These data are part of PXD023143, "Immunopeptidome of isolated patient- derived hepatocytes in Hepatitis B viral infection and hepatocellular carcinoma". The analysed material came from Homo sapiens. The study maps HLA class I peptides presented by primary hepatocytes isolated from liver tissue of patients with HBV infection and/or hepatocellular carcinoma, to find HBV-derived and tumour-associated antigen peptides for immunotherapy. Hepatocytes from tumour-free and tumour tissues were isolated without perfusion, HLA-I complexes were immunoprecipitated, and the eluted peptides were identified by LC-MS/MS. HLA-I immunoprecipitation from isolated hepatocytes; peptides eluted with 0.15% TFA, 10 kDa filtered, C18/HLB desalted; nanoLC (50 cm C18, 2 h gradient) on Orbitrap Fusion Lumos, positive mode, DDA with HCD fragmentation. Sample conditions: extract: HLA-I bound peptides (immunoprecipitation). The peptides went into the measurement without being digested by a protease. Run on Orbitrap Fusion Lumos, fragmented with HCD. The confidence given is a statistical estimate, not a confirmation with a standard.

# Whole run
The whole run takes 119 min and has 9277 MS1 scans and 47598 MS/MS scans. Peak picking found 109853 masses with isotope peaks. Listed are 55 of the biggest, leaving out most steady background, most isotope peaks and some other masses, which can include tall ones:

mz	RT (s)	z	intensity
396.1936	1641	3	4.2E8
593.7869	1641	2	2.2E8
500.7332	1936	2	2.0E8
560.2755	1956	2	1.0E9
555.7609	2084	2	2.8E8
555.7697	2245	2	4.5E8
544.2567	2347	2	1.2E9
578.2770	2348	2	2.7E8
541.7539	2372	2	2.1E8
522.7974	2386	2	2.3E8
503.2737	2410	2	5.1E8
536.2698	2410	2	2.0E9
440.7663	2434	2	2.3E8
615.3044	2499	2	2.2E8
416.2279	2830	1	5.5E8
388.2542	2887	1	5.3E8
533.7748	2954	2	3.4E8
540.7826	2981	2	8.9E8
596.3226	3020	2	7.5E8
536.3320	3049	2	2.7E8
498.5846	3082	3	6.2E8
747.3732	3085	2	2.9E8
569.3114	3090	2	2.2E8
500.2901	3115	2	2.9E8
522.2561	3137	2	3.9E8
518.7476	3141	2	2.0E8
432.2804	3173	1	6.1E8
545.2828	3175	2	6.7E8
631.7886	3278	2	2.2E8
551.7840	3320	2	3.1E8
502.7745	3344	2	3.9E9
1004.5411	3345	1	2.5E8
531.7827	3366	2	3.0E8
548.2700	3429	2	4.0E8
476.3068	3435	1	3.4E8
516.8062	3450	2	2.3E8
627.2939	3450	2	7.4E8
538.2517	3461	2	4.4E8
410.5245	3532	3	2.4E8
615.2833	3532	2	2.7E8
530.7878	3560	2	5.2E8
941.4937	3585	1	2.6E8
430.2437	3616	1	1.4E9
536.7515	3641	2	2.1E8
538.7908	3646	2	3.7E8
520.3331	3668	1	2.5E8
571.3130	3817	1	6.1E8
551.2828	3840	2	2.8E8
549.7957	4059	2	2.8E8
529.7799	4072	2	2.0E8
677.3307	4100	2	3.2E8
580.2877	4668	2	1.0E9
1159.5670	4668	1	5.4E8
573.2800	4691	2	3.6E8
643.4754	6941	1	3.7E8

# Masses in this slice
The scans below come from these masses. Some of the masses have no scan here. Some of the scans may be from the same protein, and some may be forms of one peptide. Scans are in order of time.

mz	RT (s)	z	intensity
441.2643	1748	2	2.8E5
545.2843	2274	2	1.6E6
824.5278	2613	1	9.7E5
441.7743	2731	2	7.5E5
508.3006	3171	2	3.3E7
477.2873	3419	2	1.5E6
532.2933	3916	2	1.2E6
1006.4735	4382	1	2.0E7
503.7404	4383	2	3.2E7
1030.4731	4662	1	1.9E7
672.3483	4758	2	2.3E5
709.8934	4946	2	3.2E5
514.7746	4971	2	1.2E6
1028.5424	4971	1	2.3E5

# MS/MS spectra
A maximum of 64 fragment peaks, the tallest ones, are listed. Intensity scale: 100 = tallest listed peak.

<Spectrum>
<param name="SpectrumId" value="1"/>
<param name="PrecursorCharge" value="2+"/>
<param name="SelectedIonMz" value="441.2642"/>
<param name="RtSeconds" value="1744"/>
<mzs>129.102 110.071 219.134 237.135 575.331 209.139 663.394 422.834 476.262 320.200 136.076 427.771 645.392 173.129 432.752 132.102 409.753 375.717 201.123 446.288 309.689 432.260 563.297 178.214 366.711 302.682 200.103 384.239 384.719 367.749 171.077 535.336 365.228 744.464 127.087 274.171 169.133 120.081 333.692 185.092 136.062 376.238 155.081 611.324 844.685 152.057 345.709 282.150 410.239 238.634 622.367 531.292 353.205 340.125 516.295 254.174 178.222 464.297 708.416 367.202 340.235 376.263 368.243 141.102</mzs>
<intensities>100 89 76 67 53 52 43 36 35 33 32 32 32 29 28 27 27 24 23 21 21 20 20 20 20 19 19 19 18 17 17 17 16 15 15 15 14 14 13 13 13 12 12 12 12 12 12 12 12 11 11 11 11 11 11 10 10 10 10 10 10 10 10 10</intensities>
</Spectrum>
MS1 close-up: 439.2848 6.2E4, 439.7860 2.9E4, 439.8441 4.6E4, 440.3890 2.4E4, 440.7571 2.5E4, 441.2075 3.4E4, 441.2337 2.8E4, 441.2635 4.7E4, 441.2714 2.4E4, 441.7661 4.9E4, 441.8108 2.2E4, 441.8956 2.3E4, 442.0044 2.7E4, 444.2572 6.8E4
Putative peptide: HVKVAQSI
Conf.: 99%
Protein: Constitutive coactivator of PPAR-gamma-like protein 1 (FAM120A, Q9NZB2)
What each peak is: 110.071 (Imm-H); 219.134 (y2); 237.135 (b2); 209.139 (a2); 663.394 (b6); 645.392 (y6); 432.752 (p-NH3²⁺); 132.102 (y1); 375.717 (b7²⁺); 201.123 (y2-H2O); 446.288 (b4-H2O); 432.260 (p-H2O²⁺); 366.711 (b7-H2O²⁺); 200.103 (internal-AQ); 535.336 (b5); 365.228 (b3); 744.464 (y7); 464.297 (b4); 367.202 (b7-NH3²⁺)

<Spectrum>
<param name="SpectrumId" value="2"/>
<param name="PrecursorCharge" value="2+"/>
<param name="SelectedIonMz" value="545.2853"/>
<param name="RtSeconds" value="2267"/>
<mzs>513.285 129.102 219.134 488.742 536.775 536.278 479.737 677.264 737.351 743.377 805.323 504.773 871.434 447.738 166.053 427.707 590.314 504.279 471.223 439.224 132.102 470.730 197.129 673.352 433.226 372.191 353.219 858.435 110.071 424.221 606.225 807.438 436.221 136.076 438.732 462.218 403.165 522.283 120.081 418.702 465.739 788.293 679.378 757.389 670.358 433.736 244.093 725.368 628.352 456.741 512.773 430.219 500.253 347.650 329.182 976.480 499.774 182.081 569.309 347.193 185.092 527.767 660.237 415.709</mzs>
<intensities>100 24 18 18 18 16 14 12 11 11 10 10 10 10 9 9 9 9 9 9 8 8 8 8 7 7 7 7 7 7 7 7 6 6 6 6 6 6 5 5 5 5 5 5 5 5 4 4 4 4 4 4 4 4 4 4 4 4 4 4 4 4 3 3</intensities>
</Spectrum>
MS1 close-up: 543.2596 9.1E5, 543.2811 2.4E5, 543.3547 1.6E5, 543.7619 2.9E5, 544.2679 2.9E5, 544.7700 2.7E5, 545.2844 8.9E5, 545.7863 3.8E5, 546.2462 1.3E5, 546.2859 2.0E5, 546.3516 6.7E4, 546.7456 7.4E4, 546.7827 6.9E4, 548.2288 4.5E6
Putative peptide: (pyro)-QLKM(ox)KDQSL
Conf.: 99%
Protein: Protein phosphatase 1 regulatory subunit 21 (PPP1R21, Q6ZMI0)
What each peak is: 513.285 (p-CH4SO²⁺); 219.134 (y2); 536.775 (p-NH3²⁺); 536.278 (p-H2O²⁺); 479.737 (b8²⁺); 737.351 (y6); 743.377 (b6); 871.434 (b7); 427.707 (b7-NH3²⁺); 590.314 (y5); 471.223 (b8-NH3²⁺); 132.102 (y1); 470.730 (b8-H2O²⁺); 197.129 (a2); 673.352 (y6-CH4SO); 433.226 (y7²⁺); 372.191 (b6²⁺); 353.219 (b3); 424.221 (y7-H2O²⁺); 807.438 (b7-CH4SO); 436.221 (b7²⁺); 462.218 (y4); 679.378 (b6-CH4SO); 725.368 (b6-H2O); 628.352 (b5); 500.253 (b4); 329.182 (y3-H2O); 347.193 (y3)

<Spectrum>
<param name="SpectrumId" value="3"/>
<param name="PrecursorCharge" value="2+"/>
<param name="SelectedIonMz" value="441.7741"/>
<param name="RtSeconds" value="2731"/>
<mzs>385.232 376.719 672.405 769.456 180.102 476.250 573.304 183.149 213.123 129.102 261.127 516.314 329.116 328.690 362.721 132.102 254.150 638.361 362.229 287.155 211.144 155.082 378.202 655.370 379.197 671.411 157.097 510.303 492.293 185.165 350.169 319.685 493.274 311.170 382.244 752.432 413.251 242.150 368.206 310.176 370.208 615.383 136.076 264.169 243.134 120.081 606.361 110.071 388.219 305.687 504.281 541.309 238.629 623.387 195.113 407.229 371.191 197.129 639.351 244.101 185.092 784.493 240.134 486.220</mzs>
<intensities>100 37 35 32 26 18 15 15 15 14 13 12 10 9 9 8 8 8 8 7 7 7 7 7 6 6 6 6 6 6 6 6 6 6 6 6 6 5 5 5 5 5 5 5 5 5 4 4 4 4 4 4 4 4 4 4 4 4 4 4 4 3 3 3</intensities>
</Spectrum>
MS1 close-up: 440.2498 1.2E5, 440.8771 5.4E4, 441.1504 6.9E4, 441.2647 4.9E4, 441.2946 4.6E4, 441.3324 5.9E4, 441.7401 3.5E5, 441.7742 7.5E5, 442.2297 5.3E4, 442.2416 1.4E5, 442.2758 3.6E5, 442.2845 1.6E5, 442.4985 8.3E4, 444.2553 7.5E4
Putative peptide: LPGVKQQL
Conf.: 99%
Protein: All-trans-retinol 13,14-reductase (RETSAT, Q6NUM9)
What each peak is: 385.232 (y7²⁺); 376.719 (y7-NH3²⁺); 672.405 (y6); 769.456 (y7); 183.149 (a2); 129.102 (internal-GV-CO); 516.314 (y4); 132.102 (y1); 254.150 (internal-PGV); 638.361 (internal-PGVKQQ); 211.144 (b2); 155.082 (internal-PG); 157.097 (internal-GV); 510.303 (internal-PGVKQ); 382.244 (internal-PGVK); 752.432 (y7-NH3); 413.251 (internal-GVKQ); 242.150 (y2-H2O); 370.208 (y3-H2O); 615.383 (y5); 243.134 (y2-NH3); 606.361 (b6-NH3); 388.219 (y3); 623.387 (b6); 371.191 (y3-NH3)

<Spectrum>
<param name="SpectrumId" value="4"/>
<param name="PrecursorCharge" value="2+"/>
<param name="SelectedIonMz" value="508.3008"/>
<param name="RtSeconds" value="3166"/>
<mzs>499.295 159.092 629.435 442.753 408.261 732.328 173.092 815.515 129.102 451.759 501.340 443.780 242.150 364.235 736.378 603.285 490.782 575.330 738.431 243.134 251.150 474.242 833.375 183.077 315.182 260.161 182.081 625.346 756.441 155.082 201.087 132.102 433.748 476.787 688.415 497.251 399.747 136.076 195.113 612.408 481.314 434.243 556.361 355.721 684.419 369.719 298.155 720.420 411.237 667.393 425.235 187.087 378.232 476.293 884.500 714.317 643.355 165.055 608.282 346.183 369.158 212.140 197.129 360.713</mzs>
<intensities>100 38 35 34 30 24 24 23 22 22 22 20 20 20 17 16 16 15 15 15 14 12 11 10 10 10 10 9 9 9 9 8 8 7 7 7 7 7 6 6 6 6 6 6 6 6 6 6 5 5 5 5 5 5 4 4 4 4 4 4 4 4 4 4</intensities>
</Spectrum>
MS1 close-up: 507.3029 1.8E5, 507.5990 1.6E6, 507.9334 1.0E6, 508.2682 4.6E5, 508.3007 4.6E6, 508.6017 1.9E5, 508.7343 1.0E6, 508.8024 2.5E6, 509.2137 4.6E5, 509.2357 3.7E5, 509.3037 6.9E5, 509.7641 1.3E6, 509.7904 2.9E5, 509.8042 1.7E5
Putative peptide: EAWKKIQL
Conf.: 99%
Protein: Endoplasmic reticulum-Golgi intermediate compartment protein 1 (ERGIC1, Q969X5)
What each peak is: 499.295 (p-H2O²⁺); 159.092 (Imm-W); 629.435 (y5); 442.753 (b7²⁺); 408.261 (y6²⁺); 173.092 (a2); 815.515 (y6); 501.340 (y4); 443.780 (y7²⁺); 242.150 (y2-H2O); 738.431 (b6-H2O); 243.134 (y2-NH3); 183.077 (b2-H2O); 315.182 (internal-WK); 260.161 (y2); 625.346 (b5-H2O); 756.441 (b6); 201.087 (b2); 132.102 (y1); 433.748 (b7-H2O²⁺); 497.251 (b4-H2O); 399.747 (y6-NH3²⁺); 612.408 (y5-NH3); 434.243 (b7-NH3²⁺); 556.361 (internal-WKKI); 369.719 (b6-H2O²⁺); 884.500 (b7); 643.355 (b5); 369.158 (b3-H2O)

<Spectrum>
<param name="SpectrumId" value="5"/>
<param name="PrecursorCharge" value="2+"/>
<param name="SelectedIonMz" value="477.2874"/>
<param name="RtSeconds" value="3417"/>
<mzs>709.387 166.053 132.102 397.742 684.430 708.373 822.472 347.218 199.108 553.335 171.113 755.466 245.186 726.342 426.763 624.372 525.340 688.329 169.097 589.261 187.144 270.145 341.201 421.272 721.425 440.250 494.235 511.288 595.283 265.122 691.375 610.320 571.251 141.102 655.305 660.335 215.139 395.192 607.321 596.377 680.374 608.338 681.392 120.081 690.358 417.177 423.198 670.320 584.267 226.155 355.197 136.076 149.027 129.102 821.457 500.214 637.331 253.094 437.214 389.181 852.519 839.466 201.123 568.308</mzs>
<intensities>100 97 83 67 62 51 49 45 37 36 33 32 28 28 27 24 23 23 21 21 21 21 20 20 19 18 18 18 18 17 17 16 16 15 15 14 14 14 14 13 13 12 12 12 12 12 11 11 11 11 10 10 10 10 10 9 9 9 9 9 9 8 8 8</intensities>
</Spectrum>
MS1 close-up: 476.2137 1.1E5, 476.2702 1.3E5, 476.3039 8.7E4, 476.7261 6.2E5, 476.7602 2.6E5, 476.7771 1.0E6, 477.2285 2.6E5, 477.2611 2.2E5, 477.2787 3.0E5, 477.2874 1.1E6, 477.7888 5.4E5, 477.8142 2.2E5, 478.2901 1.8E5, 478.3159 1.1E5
Putative peptide: TPAPKDVLL
Conf.: 99%
Protein: Target of Nesh-SH3 (ABI3BP, Q7Z7G0)
What each peak is: 709.387 (b7); 132.102 (y1); 684.430 (y6); 822.472 (b8); 199.108 (b2); 553.335 (internal-PKDVL); 171.113 (a2); 755.466 (y7); 245.186 (y2); 426.763 (y8²⁺); 270.145 (b3); 440.250 (internal-PKDV); 691.375 (b7-H2O); 610.320 (b6); 608.338 (internal-PAPKDV); 681.392 (a7); 355.197 (b7²⁺); 852.519 (y8)

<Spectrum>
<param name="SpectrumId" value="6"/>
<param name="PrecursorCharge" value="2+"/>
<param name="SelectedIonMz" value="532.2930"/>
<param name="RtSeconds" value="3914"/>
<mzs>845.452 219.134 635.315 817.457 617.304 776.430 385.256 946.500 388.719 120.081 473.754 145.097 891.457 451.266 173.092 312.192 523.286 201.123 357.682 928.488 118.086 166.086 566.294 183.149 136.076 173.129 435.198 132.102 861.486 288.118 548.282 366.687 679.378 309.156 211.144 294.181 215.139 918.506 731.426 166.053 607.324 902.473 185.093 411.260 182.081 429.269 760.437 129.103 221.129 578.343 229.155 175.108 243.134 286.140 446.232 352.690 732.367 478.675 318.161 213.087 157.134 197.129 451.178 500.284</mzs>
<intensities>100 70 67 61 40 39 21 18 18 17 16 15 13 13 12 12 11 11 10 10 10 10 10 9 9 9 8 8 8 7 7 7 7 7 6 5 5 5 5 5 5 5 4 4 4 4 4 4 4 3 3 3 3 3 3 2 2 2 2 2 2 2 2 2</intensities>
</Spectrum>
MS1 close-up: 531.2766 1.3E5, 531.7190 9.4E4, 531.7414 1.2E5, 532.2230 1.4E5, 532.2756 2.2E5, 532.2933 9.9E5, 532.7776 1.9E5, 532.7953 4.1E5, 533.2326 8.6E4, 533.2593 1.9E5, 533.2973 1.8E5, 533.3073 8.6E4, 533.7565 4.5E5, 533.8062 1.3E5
Putative peptide: RYDLSPITV
Conf.: 99%
Protein: Endoplasmic reticulum-Golgi intermediate compartment protein 1 (ERGIC1, Q969X5)
What each peak is: 845.452 (b7); 219.134 (y2); 635.315 (b5); 817.457 (a7); 617.304 (b5-H2O); 946.500 (b8); 473.754 (b8²⁺); 312.192 (internal-PIT); 523.286 (p-H2O²⁺); 201.123 (y2-H2O); 357.682 (b6-H2O²⁺); 928.488 (b8-H2O); 118.086 (y1); 183.149 (internal-PI-CO); 136.076 (Imm-Y); 435.198 (b3); 548.282 (b4); 366.687 (b6²⁺); 309.156 (b5-H2O²⁺); 211.144 (internal-PI); 294.181 (internal-PIT-H2O); 215.139 (internal-IT); 918.506 (a8); 607.324 (a5); 185.093 (internal-SP); 411.260 (y4-H2O); 429.269 (y4); 732.367 (b6); 318.161 (b5²⁺); 197.129 (internal-IT-H2O)

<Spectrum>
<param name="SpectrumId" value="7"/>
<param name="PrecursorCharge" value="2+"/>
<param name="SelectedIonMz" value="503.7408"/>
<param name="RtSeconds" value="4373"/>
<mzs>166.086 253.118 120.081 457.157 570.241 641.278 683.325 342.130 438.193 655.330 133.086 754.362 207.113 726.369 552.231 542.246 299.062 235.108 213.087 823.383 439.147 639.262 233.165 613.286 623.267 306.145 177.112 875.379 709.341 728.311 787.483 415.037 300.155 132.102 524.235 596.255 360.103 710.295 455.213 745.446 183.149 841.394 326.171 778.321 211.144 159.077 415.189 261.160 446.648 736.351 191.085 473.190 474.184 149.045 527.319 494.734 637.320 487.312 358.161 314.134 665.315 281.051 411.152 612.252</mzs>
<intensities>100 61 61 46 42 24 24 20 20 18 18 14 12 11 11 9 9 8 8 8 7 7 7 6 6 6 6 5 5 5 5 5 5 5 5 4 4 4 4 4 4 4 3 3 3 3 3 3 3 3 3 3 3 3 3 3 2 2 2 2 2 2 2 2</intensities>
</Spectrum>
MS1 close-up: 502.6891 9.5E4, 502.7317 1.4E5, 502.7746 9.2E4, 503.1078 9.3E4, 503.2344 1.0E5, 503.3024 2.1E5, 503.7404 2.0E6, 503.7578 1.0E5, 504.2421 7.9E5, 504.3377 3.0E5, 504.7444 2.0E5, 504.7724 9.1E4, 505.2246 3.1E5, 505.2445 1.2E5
Putative peptide: LPDEDLASF
Conf.: 99%
Protein: Constitutive coactivator of PPAR-gamma-like protein 1 (FAM120A, Q9NZB2)
What each peak is: 166.086 (y1); 253.118 (y2); 120.081 (Imm-F); 457.157 (internal-PDED); 570.241 (b5); 641.278 (internal-PDEDLA); 683.325 (b6); 342.130 (internal-PDE); 655.330 (a6); 754.362 (b7); 726.369 (a7); 552.231 (b5-H2O); 542.246 (a5); 235.108 (y2-H2O); 213.087 (internal-PD); 823.383 (b8-H2O); 306.145 (y3-H2O); 875.379 (y8-H2O); 300.155 (internal-DLA); 360.103 (internal-DED); 455.213 (b4); 183.149 (a2); 841.394 (b8); 326.171 (b3); 778.321 (y7-H2O); 211.144 (b2); 159.077 (internal-AS); 736.351 (b7-H2O); 473.190 (internal-DEDL); 494.734 (p-H2O²⁺); 358.161 (internal-EDL); 665.315 (b6-H2O)

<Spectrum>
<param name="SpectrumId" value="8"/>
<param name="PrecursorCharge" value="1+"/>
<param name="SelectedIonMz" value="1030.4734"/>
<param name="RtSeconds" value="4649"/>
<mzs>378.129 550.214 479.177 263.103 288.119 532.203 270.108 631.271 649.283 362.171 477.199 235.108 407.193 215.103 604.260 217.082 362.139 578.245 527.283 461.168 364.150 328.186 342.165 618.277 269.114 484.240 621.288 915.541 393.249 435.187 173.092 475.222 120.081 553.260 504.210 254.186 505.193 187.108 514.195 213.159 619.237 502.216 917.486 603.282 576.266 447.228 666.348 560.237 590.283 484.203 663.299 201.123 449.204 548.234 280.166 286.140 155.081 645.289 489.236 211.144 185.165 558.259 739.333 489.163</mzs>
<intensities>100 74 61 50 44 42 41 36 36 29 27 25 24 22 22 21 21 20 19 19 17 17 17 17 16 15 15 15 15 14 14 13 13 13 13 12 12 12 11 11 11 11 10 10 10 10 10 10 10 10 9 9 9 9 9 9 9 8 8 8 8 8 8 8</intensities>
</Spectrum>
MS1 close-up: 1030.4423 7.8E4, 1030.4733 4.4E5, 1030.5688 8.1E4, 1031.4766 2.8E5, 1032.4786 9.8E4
Putative peptide: ATDFDVLSY
Conf.: 99%
Protein: Phosphatidylinositol-3-phosphatase SAC1 (SACM1L, Q9NTJ5)
What each peak is: 378.129 (internal-DFD); 550.214 (b5); 479.177 (internal-TDFD); 288.119 (b3); 532.203 (b5-H2O); 631.271 (b6-H2O); 649.283 (b6); 362.171 (internal-FDV); 477.199 (internal-DFDV); 407.193 (a4); 364.150 (internal-TDF); 328.186 (internal-DVL); 269.114 (y2); 621.288 (a6); 435.187 (b4); 173.092 (b2); 120.081 (Imm-F)

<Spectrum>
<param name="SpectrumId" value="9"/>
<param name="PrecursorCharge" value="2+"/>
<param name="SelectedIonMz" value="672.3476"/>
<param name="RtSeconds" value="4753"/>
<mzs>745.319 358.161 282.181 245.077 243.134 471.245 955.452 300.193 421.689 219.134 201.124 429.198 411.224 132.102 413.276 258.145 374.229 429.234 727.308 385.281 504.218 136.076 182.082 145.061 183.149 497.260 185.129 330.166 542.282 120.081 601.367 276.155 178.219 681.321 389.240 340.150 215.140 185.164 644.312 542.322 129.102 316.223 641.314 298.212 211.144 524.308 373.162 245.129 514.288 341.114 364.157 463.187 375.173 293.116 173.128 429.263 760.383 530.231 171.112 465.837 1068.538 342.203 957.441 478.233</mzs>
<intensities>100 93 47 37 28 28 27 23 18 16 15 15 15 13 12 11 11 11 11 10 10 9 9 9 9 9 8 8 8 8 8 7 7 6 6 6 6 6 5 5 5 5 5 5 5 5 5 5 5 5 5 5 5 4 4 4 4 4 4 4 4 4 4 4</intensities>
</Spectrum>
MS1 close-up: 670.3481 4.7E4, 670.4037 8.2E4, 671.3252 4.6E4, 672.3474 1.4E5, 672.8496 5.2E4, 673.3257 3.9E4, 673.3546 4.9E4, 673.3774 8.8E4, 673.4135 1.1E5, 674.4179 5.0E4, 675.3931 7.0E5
Putative peptide: M(ox)PVGETNPLIGSL
Conf.: 99%
Protein: Atos homolog protein A (ATOSA, Q32MH5)
What each peak is: 745.319 (b7); 955.452 (b9); 219.134 (y2); 201.124 (y2-H2O); 132.102 (y1); 258.145 (y3-H2O); 727.308 (b7-H2O); 276.155 (y3); 681.321 (b7-CH4SO); 389.240 (y4); 530.231 (b5); 1068.538 (b10)

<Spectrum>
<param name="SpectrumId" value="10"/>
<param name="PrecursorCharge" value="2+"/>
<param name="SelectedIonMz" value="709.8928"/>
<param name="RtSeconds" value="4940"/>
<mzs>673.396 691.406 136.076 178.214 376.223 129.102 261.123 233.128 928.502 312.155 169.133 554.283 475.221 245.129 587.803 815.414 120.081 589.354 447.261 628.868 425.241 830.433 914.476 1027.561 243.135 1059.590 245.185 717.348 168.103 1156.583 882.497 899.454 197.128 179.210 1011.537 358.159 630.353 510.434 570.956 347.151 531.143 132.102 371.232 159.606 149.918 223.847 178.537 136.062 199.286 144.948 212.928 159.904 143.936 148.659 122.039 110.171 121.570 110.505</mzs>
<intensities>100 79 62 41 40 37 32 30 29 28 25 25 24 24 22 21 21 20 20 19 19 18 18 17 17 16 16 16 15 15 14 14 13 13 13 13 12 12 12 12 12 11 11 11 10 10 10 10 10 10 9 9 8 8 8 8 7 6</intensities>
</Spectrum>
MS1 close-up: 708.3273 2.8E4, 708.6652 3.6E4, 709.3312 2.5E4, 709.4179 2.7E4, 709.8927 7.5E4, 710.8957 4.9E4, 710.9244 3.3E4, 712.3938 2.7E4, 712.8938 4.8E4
Putative peptide: YPVDLEISKELL
Conf.: 99%
Protein: Ubiquitin carboxyl-terminal hydrolase 10 (USP10, Q14694)
What each peak is: 136.076 (Imm-Y); 261.123 (b2); 233.128 (a2); 312.155 (internal-PVD); 554.283 (internal-PVDLE); 475.221 (b4); 587.803 (b10²⁺); 589.354 (y5); 425.241 (internal-PVDL); 830.433 (b7); 1027.561 (b9-H2O); 1059.590 (y9); 245.185 (y2); 717.348 (b6); 1156.583 (b10-H2O); 899.454 (b8-H2O); 358.159 (internal-DLE); 132.102 (y1); 371.232 (internal-KEL)

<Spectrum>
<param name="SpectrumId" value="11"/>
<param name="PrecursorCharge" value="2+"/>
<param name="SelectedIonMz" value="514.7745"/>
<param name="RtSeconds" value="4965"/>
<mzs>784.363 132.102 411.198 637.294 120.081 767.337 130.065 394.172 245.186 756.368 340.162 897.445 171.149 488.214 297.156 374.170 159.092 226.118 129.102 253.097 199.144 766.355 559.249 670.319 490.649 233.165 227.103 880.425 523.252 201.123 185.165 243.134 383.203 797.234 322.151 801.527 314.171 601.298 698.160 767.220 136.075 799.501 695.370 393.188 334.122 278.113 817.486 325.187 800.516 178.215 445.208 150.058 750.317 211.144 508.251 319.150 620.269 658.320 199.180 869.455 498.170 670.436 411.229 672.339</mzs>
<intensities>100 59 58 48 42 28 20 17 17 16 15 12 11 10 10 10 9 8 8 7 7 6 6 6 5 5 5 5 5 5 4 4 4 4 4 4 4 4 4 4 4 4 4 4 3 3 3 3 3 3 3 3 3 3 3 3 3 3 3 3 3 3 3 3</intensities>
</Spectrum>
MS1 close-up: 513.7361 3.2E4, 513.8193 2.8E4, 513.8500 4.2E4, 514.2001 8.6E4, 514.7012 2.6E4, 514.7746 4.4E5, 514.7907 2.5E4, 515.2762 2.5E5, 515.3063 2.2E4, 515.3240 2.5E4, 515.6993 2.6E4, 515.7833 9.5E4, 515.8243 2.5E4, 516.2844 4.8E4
Putative peptide: NPQAPEFIL
Conf.: 99%
Protein: Ubiquitin carboxyl-terminal hydrolase 10 (USP10, Q14694)
What each peak is: 784.363 (b7); 132.102 (y1); 411.198 (b4); 637.294 (b6); 120.081 (Imm-F); 767.337 (b7-NH3); 394.172 (b4-NH3); 245.186 (y2); 756.368 (a7); 340.162 (b3); 897.445 (b8); 297.156 (internal-PQA); 374.170 (internal-PEF); 226.118 (internal-PQ); 766.355 (b7-H2O); 670.319 (internal-PQAPEF); 227.103 (internal-PE); 880.425 (b8-NH3); 523.252 (internal-PQAPE); 383.203 (a4); 322.151 (b3-H2O); 393.188 (b4-H2O); 445.208 (internal-APEF); 508.251 (b5); 620.269 (b6-NH3); 869.455 (a8)

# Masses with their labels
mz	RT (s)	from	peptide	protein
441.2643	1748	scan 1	HVKVAQSI	FAM120A
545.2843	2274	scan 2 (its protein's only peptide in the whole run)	(pyro)-QLKM(ox)KDQSL	PPP1R21 (rests on one peptide)
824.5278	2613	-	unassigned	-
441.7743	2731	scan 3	LPGVKQQL	RETSAT
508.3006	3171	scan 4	EAWKKIQL	ERGIC1
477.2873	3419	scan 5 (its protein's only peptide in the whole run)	TPAPKDVLL	ABI3BP (rests on one peptide)
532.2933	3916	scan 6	RYDLSPITV	ERGIC1
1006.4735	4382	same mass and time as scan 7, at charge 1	LPDEDLASF	FAM120A
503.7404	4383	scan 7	LPDEDLASF	FAM120A
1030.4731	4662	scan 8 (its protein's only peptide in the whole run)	ATDFDVLSY	SACM1L (rests on one peptide)
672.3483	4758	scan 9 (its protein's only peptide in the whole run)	M(ox)PVGETNPLIGSL	ATOSA (rests on one peptide)
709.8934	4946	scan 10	YPVDLEISKELL	USP10
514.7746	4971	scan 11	NPQAPEFIL	USP10
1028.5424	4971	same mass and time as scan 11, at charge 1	NPQAPEFIL	USP10

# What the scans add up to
- Scans 1 and 7: 2 peptides of Constitutive coactivator of PPAR-gamma-like protein 1 (FAM120A, Q9NZB2). These scans cover residues 156-163 and 245-253 of its 1118 residues.
- Scans 4 and 6: 2 peptides of Endoplasmic reticulum-Golgi intermediate compartment protein 1 (ERGIC1, Q969X5). These scans cover residues 232-240 and 279-286 of its 290 residues.
- Scans 10 and 11: 2 peptides of Ubiquitin carboxyl-terminal hydrolase 10 (USP10, Q14694). These scans cover residues 84-92 and 706-717 of its 798 residues.